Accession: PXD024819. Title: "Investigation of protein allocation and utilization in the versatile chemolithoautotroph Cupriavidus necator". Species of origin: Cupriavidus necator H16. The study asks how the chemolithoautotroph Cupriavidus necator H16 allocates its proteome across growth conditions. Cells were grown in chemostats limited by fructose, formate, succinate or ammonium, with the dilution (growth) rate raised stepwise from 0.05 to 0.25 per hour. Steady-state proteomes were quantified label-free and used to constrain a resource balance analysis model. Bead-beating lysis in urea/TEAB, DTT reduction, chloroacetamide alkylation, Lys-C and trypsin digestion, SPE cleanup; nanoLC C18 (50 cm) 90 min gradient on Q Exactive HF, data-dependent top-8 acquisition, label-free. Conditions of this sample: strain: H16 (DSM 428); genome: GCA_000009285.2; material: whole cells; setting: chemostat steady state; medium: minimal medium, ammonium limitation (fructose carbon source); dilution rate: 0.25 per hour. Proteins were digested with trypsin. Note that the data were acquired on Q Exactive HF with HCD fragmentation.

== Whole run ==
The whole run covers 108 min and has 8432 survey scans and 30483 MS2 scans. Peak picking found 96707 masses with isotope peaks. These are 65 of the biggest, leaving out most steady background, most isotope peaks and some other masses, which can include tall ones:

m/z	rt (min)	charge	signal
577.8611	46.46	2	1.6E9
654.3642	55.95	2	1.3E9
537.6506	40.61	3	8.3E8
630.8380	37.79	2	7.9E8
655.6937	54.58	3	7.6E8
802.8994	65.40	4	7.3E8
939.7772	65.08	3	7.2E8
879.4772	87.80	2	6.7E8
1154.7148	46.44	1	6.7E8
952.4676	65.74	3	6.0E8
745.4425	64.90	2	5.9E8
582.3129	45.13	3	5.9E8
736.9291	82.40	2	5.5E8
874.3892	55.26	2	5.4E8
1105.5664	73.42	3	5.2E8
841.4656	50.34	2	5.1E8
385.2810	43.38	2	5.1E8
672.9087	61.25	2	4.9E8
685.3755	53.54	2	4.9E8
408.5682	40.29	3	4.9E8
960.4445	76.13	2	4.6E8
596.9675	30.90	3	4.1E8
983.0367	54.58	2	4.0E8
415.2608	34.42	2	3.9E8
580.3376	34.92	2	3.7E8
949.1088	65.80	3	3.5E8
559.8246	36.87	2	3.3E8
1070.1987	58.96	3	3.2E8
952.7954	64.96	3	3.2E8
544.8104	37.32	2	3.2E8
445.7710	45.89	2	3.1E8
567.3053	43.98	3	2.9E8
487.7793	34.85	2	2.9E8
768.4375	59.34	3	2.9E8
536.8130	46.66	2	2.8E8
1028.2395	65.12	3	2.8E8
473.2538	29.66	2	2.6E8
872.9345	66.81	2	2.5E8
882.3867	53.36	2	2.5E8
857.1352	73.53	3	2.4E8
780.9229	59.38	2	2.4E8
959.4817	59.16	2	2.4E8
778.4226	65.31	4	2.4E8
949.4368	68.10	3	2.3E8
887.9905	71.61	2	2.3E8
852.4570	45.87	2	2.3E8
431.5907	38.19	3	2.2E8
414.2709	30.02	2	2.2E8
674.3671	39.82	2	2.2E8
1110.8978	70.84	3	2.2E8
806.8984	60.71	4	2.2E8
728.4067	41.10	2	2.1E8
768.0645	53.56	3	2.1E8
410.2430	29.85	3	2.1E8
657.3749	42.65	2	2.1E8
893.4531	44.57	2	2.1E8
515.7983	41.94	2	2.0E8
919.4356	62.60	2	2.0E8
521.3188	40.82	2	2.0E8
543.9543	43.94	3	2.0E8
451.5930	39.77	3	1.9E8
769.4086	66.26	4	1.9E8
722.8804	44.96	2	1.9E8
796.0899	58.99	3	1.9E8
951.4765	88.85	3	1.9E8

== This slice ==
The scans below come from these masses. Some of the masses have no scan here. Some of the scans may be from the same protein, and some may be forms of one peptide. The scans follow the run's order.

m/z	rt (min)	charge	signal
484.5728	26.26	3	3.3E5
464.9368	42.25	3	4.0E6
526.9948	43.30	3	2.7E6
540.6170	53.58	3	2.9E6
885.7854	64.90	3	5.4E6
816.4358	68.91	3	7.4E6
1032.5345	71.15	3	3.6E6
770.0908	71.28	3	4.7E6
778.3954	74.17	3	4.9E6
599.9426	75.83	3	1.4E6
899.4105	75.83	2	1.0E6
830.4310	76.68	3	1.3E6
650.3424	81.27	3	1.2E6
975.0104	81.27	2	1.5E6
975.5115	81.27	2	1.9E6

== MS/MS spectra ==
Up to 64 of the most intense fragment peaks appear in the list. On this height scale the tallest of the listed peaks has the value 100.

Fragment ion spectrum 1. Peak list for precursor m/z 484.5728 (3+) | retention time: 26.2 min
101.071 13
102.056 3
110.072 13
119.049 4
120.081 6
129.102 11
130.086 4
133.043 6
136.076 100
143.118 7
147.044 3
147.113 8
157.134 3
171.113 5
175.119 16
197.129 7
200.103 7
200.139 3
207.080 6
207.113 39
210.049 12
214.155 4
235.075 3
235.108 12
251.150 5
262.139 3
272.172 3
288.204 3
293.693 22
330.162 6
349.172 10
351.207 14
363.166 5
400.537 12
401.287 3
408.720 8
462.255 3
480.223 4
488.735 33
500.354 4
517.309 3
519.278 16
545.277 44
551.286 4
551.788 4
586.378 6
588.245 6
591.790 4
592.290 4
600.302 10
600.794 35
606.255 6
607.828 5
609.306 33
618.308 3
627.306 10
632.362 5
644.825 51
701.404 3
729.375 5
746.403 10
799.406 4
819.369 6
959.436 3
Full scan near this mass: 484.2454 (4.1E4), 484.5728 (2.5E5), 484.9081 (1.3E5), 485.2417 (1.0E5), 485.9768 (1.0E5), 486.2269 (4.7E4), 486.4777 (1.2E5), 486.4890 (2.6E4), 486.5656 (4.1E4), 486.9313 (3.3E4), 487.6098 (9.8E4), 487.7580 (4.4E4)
Possible sequences: {"YAQLC(+57.02)DDAALRR": "very high, 99%"}
Source protein: Phosphoenolpyruvate carboxylase (ppc, Q0K7M4)
Interpreted peaks: 101.07 (imm. Q); 133.04 (imm. C(cam)); 136.08 (imm. Y); 175.12 (y(1)); 200.10 (int AQ); 207.11 (a(2)); 235.11 (b(2)); 293.69 (y(5) 2+); 351.21 (y(6) 2+); 363.17 (b(3)); 408.72 (y(7) 2+); 480.22 (y(8)-NH3 2+); 488.74 (y(8) 2+); 545.28 (y(9) 2+); 586.38 (y(5)); 600.30 (y(10)-H2O 2+); 600.79 (y(10)-NH3 2+); 609.31 (y(10) 2+); 644.83 (y(11) 2+); 701.40 (y(6)); 799.41 (y(7)-NH3); 959.44 (y(8)-NH3)
Looks chimeric with: KNEM(+15.99)SVNIGISDK, 3+, precursor 484.25. Ions: 147.11 (y(1)); 262.14 (y(2)); 349.17 (y(3)); 462.26 (y(4)); 519.28 (y(5)); 606.26 (b(5)); 632.36 (y(6)); 746.40 (y(7)); 819.37 (b(7))

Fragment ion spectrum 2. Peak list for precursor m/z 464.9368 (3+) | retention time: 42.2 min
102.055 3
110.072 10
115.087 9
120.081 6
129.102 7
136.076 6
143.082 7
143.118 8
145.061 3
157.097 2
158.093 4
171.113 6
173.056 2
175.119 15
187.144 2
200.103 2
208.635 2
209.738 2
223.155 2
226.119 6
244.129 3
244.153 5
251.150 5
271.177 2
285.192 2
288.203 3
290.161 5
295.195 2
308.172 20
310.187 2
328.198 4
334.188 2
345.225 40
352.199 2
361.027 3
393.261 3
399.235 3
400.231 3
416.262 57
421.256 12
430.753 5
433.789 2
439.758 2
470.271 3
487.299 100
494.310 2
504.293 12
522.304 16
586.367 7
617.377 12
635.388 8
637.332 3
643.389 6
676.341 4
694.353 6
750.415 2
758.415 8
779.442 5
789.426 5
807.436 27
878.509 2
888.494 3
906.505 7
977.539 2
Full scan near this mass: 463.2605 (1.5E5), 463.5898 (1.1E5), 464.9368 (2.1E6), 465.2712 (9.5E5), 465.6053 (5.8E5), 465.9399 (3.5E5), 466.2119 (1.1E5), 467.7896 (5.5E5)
Possible sequences: {"GIHLTIN(+0.98)GVAAGLR": "very high, 99%"}
Source protein: Phosphoenolpyruvate carboxylase (ppc, Q0K7M4)
Interpreted peaks: 110.07 (imm. H); 115.09 (int AA-CO); 129.10 (int GV-CO); 143.08 (int AA); 143.12 (a(2)); 145.06 (int N(+0.98)G-CO); 157.10 (int GV); 158.09 (y(1)-NH3); 171.11 (b(2)); 173.06 (int N(+0.98)G); 175.12 (y(1)); 200.10 (int AAG); 208.64 (y(4) 2+); 223.16 (int IH-CO); 244.15 (y(5) 2+); 251.15 (int IH); 271.18 (y(2)-NH3); 288.20 (y(2)); 290.16 (b(3)-H2O); 308.17 (b(3)); 328.20 (y(3)-NH3); 334.19 (int HLT-H2O); 345.23 (y(3)); 352.20 (int HLT); 393.26 (a(4)); 399.24 (y(4)-NH3); 416.26 (y(4)); 421.26 (b(4)); 470.27 (y(5)-NH3); 487.30 (y(5)); 494.31 (a(5)); 504.29 (b(5)-H2O); 522.30 (b(5)); 586.37 (y(6)); 617.38 (b(6)-H2O); 635.39 (b(6)); 643.39 (y(7)); 750.42 (b(7)); 758.42 (y(8)); 779.44 (a(8)); 789.43 (b(8)-H2O); 807.44 (b(8)); 878.51 (a(9)); 888.49 (b(9)-H2O); 906.51 (b(9)); 977.54 (b(10))

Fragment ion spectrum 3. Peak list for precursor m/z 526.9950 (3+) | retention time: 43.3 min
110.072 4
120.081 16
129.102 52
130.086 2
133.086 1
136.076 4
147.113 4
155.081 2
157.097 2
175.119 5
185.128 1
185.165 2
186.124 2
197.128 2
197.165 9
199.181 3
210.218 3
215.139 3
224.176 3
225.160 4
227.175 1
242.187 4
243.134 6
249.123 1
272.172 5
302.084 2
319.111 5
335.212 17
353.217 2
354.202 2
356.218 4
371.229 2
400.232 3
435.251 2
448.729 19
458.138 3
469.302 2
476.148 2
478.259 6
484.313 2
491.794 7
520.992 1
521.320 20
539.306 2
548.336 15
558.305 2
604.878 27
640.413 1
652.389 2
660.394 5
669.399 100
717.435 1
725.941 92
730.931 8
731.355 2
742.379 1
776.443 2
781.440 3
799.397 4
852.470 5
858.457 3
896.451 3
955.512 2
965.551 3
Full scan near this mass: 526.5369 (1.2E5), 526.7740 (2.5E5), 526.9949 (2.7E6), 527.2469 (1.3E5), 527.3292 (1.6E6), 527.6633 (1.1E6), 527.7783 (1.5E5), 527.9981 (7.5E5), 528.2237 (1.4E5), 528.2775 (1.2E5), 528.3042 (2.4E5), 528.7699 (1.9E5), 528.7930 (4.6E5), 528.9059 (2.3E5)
Possible sequences: {"KLELLLAELRQPR": "very high, 99%"}
Source protein: Phosphoenolpyruvate carboxylase (ppc, Q0K7M4)
Interpreted peaks: 175.12 (y(1)); 185.13 (int LA); 199.18 (int LL-CO); 215.14 (int LE-CO); 224.18 (b(2)-H2O); 225.16 (b(2)-NH3); 227.18 (int LL); 242.19 (b(2)); 243.13 (int LE); 272.17 (y(2)); 335.21 (y(5) 2+); 353.22 (b(3)-H2O); 354.20 (b(3)-NH3); 356.22 (int LEL); 371.23 (b(3)); 400.23 (y(3)); 435.25 (y(7) 2+); 469.30 (int LELL); 484.31 (b(4)); 491.79 (y(8) 2+); 520.99 (prec-H2O 3+); 521.32 (prec-NH3 3+); 539.31 (y(4)-NH3); 548.34 (y(9) 2+); 604.88 (y(10) 2+); 652.39 (y(5)-NH3); 660.39 (y(11)-H2O 2+); 669.40 (y(11) 2+); 725.94 (y(12) 2+); 781.44 (y(6)-NH3); 852.47 (y(7)-NH3); 965.55 (y(8)-NH3)

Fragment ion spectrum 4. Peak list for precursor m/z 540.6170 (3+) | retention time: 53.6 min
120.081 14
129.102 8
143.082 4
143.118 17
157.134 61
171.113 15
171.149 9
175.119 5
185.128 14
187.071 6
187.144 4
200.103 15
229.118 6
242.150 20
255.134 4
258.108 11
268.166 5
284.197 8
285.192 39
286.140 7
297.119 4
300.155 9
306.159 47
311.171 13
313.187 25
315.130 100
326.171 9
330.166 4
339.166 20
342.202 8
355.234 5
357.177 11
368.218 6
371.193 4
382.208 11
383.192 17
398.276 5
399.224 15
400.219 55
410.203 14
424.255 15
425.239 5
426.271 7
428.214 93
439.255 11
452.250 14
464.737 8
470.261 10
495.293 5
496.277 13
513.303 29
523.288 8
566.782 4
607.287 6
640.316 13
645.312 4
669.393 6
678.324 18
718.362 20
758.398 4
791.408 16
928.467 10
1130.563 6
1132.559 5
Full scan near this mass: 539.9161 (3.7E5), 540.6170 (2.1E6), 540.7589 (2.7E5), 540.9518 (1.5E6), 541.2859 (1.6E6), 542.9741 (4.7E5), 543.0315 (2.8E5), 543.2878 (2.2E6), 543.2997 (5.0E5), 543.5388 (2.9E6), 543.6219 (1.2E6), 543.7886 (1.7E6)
Possible sequences: {"AIGVFGFHLASVDMR": "very high, 99%"}
Source protein: Phosphoenolpyruvate carboxylase (ppc, Q0K7M4)
Interpreted peaks: 120.08 (imm. F); 157.13 (a(2)); 175.12 (y(1)); 185.13 (b(2)); 242.15 (b(3)); 306.16 (y(2)); 464.74 (y(8) 2+); 566.78 (y(10) 2+); 607.29 (y(5)); 640.32 (y(11) 2+); 678.32 (y(6)); 718.36 (y(13) 2+); 791.41 (y(7)); 928.47 (y(8)); 1132.56 (y(10))

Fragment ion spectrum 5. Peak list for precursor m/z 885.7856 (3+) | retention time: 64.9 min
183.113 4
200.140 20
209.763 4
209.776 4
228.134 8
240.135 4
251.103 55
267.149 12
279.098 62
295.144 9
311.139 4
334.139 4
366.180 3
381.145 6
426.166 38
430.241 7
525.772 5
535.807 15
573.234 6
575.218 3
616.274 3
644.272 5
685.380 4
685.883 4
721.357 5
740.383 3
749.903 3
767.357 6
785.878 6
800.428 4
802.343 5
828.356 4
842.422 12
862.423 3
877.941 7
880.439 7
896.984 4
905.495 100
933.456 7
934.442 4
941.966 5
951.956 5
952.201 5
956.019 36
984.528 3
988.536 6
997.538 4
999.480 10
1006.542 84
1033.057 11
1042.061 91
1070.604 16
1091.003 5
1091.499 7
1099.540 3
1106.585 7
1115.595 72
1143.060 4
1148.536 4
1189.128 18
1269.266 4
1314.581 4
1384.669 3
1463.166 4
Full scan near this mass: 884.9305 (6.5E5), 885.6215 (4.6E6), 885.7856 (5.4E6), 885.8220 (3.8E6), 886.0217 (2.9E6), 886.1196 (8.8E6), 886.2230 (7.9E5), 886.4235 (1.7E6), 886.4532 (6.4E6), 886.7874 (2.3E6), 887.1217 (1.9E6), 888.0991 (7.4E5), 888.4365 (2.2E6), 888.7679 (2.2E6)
Possible sequences: {"DYFFATTPITEIADLNLGSRPASR": "high, 90%"}
Source protein: Phosphoenolpyruvate carboxylase (ppc, Q0K7M4)
Interpreted peaks: 200.14 (int LN-CO); 228.13 (int LN); 251.10 (a(2)); 267.15 (int FF-CO); 279.10 (b(2)); 295.14 (int FF); 311.14 (int YF); 366.18 (int FFA); 426.17 (b(3)); 430.24 (y(4)); 535.81 (y(10) 2+); 573.23 (b(4)); 616.27 (a(5)); 644.27 (b(5)); 685.38 (y(13) 2+); 685.88 (y(13) 2+ isotope); 749.90 (y(14) 2+); 800.43 (y(15) 2+); 828.36 (b(7)-H2O); 896.98 (y(17)-NH3 2+); 905.50 (y(17) 2+); 956.02 (y(18) 2+); 997.54 (y(19)-H2O 2+); 1006.54 (y(19) 2+); 1033.06 (y(20)-H2O 2+); 1042.06 (y(20) 2+); 1070.60 (y(10)); 1106.59 (y(21)-H2O 2+); 1115.60 (y(21) 2+); 1189.13 (y(22) 2+)

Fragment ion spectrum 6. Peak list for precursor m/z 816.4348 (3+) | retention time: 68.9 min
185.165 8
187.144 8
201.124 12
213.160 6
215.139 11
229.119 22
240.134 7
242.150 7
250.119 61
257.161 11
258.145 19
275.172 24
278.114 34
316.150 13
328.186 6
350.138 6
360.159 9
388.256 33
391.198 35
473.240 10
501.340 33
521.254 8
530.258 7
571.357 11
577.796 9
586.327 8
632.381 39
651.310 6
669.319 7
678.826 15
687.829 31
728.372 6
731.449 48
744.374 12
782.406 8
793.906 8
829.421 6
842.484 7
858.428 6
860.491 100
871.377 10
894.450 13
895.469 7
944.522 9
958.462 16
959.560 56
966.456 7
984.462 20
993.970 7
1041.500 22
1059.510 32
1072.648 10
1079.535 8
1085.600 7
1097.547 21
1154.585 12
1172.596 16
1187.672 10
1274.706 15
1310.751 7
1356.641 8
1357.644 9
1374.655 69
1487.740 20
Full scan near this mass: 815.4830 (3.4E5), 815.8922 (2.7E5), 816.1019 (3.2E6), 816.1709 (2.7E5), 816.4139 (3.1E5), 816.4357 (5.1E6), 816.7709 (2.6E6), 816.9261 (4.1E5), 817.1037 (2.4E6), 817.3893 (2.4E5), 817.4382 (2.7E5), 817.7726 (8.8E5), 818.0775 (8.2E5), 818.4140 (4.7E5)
Possible sequences: {"NYIISHTETLSDLVEVMLLQK selected as M+1": "very high, 99%"}
Source protein: Phosphoenolpyruvate carboxylase (ppc, Q0K7M4)
Interpreted peaks: 185.17 (int LV-CO); 187.14 (int TL-CO); 201.12 (int IS); 213.16 (int LV); 215.14 (int TL); 229.12 (int DL); 242.15 (int LQ); 250.12 (a(2)); 257.16 (y(2)-H2O); 258.15 (y(2)-NH3); 275.17 (y(2)); 278.11 (b(2)); 316.15 (int LSD); 328.19 (int DLV); 360.16 (int EVM); 388.26 (y(3)); 391.20 (b(3)); 473.24 (int EVML); 501.34 (y(4)); 521.25 (b(9)-H2O 2+); 530.26 (b(9) 2+); 577.80 (b(10)-H2O 2+); 632.38 (y(5)); 678.83 (b(12)-H2O 2+); 687.83 (b(12) 2+); 728.37 (b(6)); 731.45 (y(6)); 744.37 (b(13) 2+); 793.91 (b(14) 2+); 829.42 (b(7)); 842.48 (y(7)-H2O); 858.43 (b(15) 2+); 860.49 (y(7)); 958.46 (b(8)); 959.56 (y(8)); 1041.50 (b(9)-H2O); 1059.51 (b(9)); 1072.65 (y(9)); 1154.59 (b(10)-H2O); 1172.60 (b(10)); 1187.67 (y(10)); 1274.71 (y(11)); 1356.64 (b(12)-H2O); 1357.64 (b(12)-H2O isotope); 1374.66 (b(12)); 1487.74 (b(13))

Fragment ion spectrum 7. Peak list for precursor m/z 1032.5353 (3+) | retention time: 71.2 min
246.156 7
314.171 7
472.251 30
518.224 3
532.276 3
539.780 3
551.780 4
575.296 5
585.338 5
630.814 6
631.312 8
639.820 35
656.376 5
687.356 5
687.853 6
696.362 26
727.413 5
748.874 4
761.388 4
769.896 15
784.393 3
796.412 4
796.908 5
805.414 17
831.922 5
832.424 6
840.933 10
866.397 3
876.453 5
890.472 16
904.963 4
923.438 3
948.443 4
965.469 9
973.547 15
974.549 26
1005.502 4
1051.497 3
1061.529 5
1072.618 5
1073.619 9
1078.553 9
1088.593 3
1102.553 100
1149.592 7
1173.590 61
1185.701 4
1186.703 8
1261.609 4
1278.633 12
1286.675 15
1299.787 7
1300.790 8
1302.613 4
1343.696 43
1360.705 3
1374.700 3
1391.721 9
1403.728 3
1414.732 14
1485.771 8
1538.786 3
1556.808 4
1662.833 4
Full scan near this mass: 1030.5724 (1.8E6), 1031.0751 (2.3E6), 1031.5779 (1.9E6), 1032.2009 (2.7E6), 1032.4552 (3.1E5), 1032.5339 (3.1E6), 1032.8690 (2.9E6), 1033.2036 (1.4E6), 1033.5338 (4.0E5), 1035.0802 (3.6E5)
Possible sequences: {"QVSDVHEAVIAELFAAAGIAPDYAALPEAR selected as M+1": "very high, 99%"}
Source protein: Phosphoenolpyruvate carboxylase (ppc, Q0K7M4)
Interpreted peaks: 246.16 (y(2)); 314.17 (int IAE); 472.25 (y(4)); 518.22 (int PDYAA); 539.78 (b(10) 2+); 551.78 (y(10) 2+); 575.30 (b(11) 2+); 585.34 (y(5)); 630.81 (b(12)-H2O 2+); 631.31 (b(12)-NH3 2+); 639.82 (b(12) 2+); 656.38 (y(6)); 687.36 (b(13)-H2O 2+); 687.85 (b(13)-NH3 2+); 696.36 (b(13) 2+); 727.41 (y(7)); 761.39 (b(14)-NH3 2+); 769.90 (b(14) 2+); 796.41 (b(15)-H2O 2+); 796.91 (b(15)-NH3 2+); 805.41 (b(15) 2+); 831.92 (b(16)-H2O 2+); 832.42 (b(16)-NH3 2+); 840.93 (b(16) 2+); 866.40 (b(8)); 876.45 (b(17) 2+); 890.47 (y(8)); 904.96 (b(18) 2+); 948.44 (b(9)-NH3); 965.47 (b(9)); 1005.50 (y(9)); 1061.53 (b(10)-NH3); 1078.55 (b(10)); 1102.55 (y(10)); 1149.59 (b(11)); 1173.59 (y(11)); 1261.61 (b(12)-NH3); 1278.63 (b(12)); 1286.68 (y(12)); 1343.70 (y(13)); 1360.71 (b(27) 2+); 1374.70 (b(13)-NH3); 1391.72 (b(13)); 1414.73 (y(14)); 1485.77 (y(15)); 1538.79 (b(14)); 1556.81 (y(16))

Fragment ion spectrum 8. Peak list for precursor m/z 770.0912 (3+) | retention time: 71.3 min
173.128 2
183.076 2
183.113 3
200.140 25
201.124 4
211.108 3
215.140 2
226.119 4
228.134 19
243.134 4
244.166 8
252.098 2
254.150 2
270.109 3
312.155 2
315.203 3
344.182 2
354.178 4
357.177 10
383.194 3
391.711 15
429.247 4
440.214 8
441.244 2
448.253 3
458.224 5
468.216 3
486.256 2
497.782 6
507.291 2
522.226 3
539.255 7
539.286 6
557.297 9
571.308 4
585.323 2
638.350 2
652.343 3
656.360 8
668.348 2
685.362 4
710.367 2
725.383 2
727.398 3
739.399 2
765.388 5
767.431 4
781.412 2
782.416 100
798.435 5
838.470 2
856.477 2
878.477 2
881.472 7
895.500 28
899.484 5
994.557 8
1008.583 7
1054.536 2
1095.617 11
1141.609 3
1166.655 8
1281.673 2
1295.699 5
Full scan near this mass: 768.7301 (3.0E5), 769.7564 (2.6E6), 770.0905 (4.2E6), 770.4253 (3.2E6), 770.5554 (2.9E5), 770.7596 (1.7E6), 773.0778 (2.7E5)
Possible sequences: {"NLETVVAATLEASLLPQQNAPK selected as M+1": "very high, 99%"}
Source protein: Phosphoenolpyruvate carboxylase (ppc, Q0K7M4)
Interpreted peaks: 173.13 (int TV-CO); 183.11 (int TV-H2O); 200.14 (a(2)); 201.12 (int TV); 211.11 (b(2)-NH3); 215.14 (int TL); 226.12 (int PQ); 228.13 (b(2)); 243.13 (int LE); 244.17 (y(2)); 315.20 (y(3)); 344.18 (int LET); 354.18 (int PQQ); 357.18 (b(3)); 391.71 (y(7) 2+); 429.25 (y(4)); 440.21 (b(4)-H2O); 448.25 (y(8) 2+); 458.22 (b(4)); 539.26 (int PQQNA); 539.29 (b(5)-H2O); 557.30 (b(5)); 638.35 (b(6)-H2O); 656.36 (b(6)); 685.36 (y(6)); 710.37 (b(7)-NH3); 727.40 (b(7)); 765.39 (y(7)-NH3); 781.41 (b(8)-NH3); 782.42 (y(7)); 798.44 (b(8)); 878.48 (y(8)-NH3); 881.47 (b(9)-H2O); 895.50 (y(8)); 899.48 (b(9)); 994.56 (b(10)-H2O); 1008.58 (y(9)); 1095.62 (y(10)); 1141.61 (b(11)); 1166.66 (y(11)); 1281.67 (b(13)-H2O); 1295.70 (y(12))

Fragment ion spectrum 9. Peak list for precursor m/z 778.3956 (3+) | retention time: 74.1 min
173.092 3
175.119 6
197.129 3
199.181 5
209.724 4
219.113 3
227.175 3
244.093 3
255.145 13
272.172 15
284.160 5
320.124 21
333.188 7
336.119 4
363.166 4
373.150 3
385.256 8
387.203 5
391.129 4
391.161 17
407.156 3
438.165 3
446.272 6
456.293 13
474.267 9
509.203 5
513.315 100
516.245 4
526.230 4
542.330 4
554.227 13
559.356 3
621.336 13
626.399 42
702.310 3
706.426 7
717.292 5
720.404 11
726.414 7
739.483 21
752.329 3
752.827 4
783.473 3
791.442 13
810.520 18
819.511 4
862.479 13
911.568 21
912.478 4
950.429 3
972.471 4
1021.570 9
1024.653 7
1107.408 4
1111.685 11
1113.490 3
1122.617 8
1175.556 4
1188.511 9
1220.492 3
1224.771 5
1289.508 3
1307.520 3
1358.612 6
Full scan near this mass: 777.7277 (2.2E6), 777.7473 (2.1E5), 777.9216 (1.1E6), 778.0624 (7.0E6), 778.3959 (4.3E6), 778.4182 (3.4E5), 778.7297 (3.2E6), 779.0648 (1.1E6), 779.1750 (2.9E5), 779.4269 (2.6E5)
Possible sequences: {"GIPQLM(+15.99)SELEEDIAAVFPTTR": "high, 90%"}
Source protein: Phosphoenolpyruvate carboxylase (ppc, Q0K7M4)
Interpreted peaks: 175.12 (y(1)); 474.27 (y(4)); 621.34 (y(5)); 720.40 (y(6)); 791.44 (y(7)); 862.48 (y(8)); 1358.61 (b(12))

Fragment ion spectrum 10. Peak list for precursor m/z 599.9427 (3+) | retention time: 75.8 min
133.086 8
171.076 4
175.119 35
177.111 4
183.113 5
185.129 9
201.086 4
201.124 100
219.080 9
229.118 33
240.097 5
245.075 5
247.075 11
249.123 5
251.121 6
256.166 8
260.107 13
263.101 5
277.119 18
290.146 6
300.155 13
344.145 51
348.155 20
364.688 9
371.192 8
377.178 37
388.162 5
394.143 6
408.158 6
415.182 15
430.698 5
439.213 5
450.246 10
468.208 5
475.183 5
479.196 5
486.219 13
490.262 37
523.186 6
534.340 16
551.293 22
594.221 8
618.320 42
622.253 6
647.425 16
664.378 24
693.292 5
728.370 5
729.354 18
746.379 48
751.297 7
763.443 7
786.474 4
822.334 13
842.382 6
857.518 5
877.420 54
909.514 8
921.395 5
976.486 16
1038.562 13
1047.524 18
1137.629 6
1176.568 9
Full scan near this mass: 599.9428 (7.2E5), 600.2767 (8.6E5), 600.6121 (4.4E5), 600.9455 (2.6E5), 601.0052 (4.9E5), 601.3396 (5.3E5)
Possible sequences: {"DLDMFEAVMQQLSDR": "very high, 99%"}
Source protein: Phosphoenolpyruvate carboxylase (ppc, Q0K7M4)
Interpreted peaks: 175.12 (y(1)); 201.09 (int EA); 201.12 (a(2)); 219.08 (int DM-CO); 229.12 (b(2)); 247.08 (int DM); 249.12 (int FE-CO); 260.11 (int MQ); 277.12 (int FE); 290.15 (y(2)); 300.16 (int EAV); 344.15 (b(3)); 348.16 (int FEA); 364.69 (y(6)-H2O 2+); 377.18 (y(3)); 388.16 (int MQQ); 394.14 (int DMF); 408.16 (int MFE); 430.70 (y(7)-NH3 2+); 439.21 (y(7) 2+); 475.18 (b(4)); 479.20 (int MFEA); 490.26 (y(4)); 523.19 (int DMFE); 618.32 (y(5)); 622.25 (b(5)); 728.37 (y(6)-H2O); 729.35 (y(6)-NH3); 746.38 (y(6)); 751.30 (b(6)); 822.33 (b(7)); 877.42 (y(7)); 921.40 (b(8)); 976.49 (y(8)); 1047.52 (y(9)); 1176.57 (y(10))

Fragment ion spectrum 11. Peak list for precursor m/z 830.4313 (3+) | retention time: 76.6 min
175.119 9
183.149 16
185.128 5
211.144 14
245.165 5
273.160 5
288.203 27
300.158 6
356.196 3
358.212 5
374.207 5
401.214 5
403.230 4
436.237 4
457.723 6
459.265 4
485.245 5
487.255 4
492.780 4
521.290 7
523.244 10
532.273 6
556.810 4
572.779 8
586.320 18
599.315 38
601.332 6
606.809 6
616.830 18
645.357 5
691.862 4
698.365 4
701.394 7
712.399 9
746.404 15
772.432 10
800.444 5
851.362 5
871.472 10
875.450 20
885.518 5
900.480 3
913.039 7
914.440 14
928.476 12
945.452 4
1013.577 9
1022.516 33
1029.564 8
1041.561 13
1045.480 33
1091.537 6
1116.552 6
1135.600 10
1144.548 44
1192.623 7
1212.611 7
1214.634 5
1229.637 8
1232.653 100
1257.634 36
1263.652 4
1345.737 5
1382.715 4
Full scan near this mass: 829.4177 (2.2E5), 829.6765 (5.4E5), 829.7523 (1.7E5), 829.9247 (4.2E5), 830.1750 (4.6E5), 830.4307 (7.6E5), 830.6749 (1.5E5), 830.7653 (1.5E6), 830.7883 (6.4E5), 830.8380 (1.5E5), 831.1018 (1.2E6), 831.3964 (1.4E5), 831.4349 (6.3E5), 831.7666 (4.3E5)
Possible sequences: {"TDPARMELMVIPLFETIEDLR": "very high, 99%"}
Source protein: Phosphoenolpyruvate carboxylase (ppc, Q0K7M4)
Interpreted peaks: 175.12 (y(1)); 183.15 (int IP-CO); 211.14 (int IP); 288.20 (y(2)); 358.21 (int PLF); 403.23 (y(3)); 457.72 (b(8) 2+); 487.26 (int PLFE); 523.24 (b(9) 2+); 532.27 (y(4)); 572.78 (b(10) 2+); 616.83 (y(10) 2+); 645.36 (y(5)); 698.37 (int PARMEL); 746.40 (y(6)); 875.45 (y(7)); 900.48 (y(15)-H2O 2+); 914.44 (b(8)); 1022.52 (y(8)); 1045.48 (b(9)); 1116.55 (a(10)); 1135.60 (y(9)); 1144.55 (b(10)); 1214.63 (y(10)-H2O); 1229.64 (a(11)); 1232.65 (y(10)); 1257.63 (b(11)); 1345.74 (y(11))

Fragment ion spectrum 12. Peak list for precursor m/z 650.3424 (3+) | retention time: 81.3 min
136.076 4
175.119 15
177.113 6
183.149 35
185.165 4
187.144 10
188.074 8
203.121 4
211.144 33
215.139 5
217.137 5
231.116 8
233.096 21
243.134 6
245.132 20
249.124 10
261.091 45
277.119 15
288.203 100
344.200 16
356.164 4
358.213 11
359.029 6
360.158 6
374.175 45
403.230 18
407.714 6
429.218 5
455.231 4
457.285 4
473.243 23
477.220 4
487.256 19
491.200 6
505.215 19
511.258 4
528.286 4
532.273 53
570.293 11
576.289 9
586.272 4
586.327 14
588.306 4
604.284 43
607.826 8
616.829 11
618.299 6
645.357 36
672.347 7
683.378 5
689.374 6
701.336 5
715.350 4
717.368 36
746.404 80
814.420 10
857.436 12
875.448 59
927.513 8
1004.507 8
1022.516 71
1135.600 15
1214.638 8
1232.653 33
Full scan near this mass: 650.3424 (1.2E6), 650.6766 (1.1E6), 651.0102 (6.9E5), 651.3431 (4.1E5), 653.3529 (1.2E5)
Compared with scan 11, this peptide measures about 540.27 Da lighter. Recurring here: scan 11's y(4), y(5), y(6), y(7), y(8), y(9), y(10) and y(10) 2+. Shifted by that mass: scan 11's b(8) to 374.18 (b(3) here), b(9) to 505.22 (b(4) here), b(10) to 604.28 (b(5) here), b(11) to 717.37 (b(6) here).
Possible sequences: {"MELMVIPLFETIEDLR": "very high, 99%"}
Source protein: Phosphoenolpyruvate carboxylase (ppc, Q0K7M4)
Interpreted peaks: 175.12 (y(1)); 183.15 (int IP-CO); 187.14 (int TI-CO); 203.12 (int MV-CO); 211.14 (int IP); 215.14 (int TI); 217.14 (int LM-CO); 231.12 (int MV); 233.10 (a(2)); 243.13 (int EL); 245.13 (int LM); 249.12 (int FE-CO); 261.09 (b(2)); 277.12 (int FE); 288.20 (y(2)); 344.20 (int LMV); 356.16 (b(3)-H2O); 358.21 (int PLF); 374.18 (b(3)); 403.23 (y(3)); 429.22 (y(7)-H2O 2+); 457.29 (int LMVI); 473.24 (int ELMV); 477.22 (a(4)); 487.26 (int PLFE); 505.22 (b(4)); 532.27 (y(4)); 576.29 (a(5)); 586.27 (b(5)-H2O); 588.31 (int PLFET); 604.28 (b(5)); 607.83 (y(10)-H2O 2+); 616.83 (y(10) 2+); 645.36 (y(5)); 689.37 (a(6)); 717.37 (b(6)); 746.40 (y(6)); 814.42 (b(7)); 857.44 (y(7)-H2O); 875.45 (y(7)); 927.51 (b(8)); 1004.51 (y(8)-H2O); 1022.52 (y(8)); 1135.60 (y(9)); 1214.64 (y(10)-H2O); 1232.65 (y(10))

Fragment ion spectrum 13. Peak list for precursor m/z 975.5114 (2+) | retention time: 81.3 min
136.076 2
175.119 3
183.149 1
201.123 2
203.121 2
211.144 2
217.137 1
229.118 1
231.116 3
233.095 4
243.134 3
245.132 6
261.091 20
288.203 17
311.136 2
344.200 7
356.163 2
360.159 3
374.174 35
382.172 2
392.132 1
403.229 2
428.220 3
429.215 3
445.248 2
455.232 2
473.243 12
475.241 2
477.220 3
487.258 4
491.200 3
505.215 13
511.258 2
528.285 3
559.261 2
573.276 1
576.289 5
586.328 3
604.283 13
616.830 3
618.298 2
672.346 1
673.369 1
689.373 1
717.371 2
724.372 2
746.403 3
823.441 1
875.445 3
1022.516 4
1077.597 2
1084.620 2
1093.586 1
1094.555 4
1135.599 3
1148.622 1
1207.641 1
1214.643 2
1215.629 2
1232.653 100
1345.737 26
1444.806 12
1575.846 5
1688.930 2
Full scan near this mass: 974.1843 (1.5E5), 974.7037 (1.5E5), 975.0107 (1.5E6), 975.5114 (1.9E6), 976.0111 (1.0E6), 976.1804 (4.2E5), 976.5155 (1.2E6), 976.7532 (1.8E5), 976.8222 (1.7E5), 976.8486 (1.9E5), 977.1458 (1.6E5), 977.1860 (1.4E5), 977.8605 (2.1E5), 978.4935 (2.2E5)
Possible sequences: {"MELMVIPLFETIEDLR selected as M+1": "very high, 99%"}
Source protein: Phosphoenolpyruvate carboxylase (ppc, Q0K7M4)
Interpreted peaks: 175.12 (y(1)); 183.15 (int IP-CO); 201.12 (int DL-CO); 203.12 (int MV-CO); 211.14 (int IP); 217.14 (int LM-CO); 229.12 (int DL); 231.12 (int MV); 233.10 (a(2)); 243.13 (int EL); 245.13 (int LM); 261.09 (b(2)); 288.20 (y(2)); 344.20 (int LMV); 356.16 (b(3)-H2O); 374.17 (b(3)); 403.23 (y(3)); 473.24 (int ELMV); 477.22 (a(4)); 487.26 (int PLFE); 505.22 (b(4)); 576.29 (a(5)); 604.28 (b(5)); 616.83 (y(10) 2+); 673.37 (y(11) 2+); 689.37 (a(6)); 717.37 (b(6)); 746.40 (y(6)); 875.45 (y(7)); 1022.52 (y(8)); 1135.60 (y(9)); 1214.64 (y(10)-H2O); 1215.63 (y(10)-NH3); 1232.65 (y(10)); 1345.74 (y(11)); 1444.81 (y(12)); 1575.85 (y(13)); 1688.93 (y(14))

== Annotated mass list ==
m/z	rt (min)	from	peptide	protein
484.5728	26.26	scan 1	YAQLC(+57.02)DDAALRR	ppc
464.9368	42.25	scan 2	GIHLTIN(+0.98)GVAAGLR	ppc
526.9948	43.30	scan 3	KLELLLAELRQPR	ppc
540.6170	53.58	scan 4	AIGVFGFHLASVDMR	ppc
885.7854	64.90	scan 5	DYFFATTPITEIADLNLGSRPASR	ppc
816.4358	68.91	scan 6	NYIISHTETLSDLVEVMLLQK selected as M+1	ppc
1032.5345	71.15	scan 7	QVSDVHEAVIAELFAAAGIAPDYAALPEAR selected as M+1	ppc
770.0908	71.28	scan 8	NLETVVAATLEASLLPQQNAPK selected as M+1	ppc
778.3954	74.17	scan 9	GIPQLM(+15.99)SELEEDIAAVFPTTR	ppc
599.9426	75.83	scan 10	DLDMFEAVMQQLSDR	ppc
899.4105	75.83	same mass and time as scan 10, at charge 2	DLDMFEAVMQQLSDR	ppc
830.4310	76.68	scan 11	TDPARMELMVIPLFETIEDLR	ppc
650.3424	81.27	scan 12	MELMVIPLFETIEDLR	ppc
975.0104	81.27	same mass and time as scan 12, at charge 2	MELMVIPLFETIEDLR	ppc
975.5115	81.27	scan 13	MELMVIPLFETIEDLR selected as M+1	ppc

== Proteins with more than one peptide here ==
- Scans 1, 2, 3, 4, 5, 6, 7, 8, 9, 10, 11, 12 and 13: 12 peptides of Phosphoenolpyruvate carboxylase (ppc, Q0K7M4). These scans cover residues 292-312, 478-535, 572-592, 605-625, 746-782, 799-822, 913-924 and 996-1009 of its 1012 residues.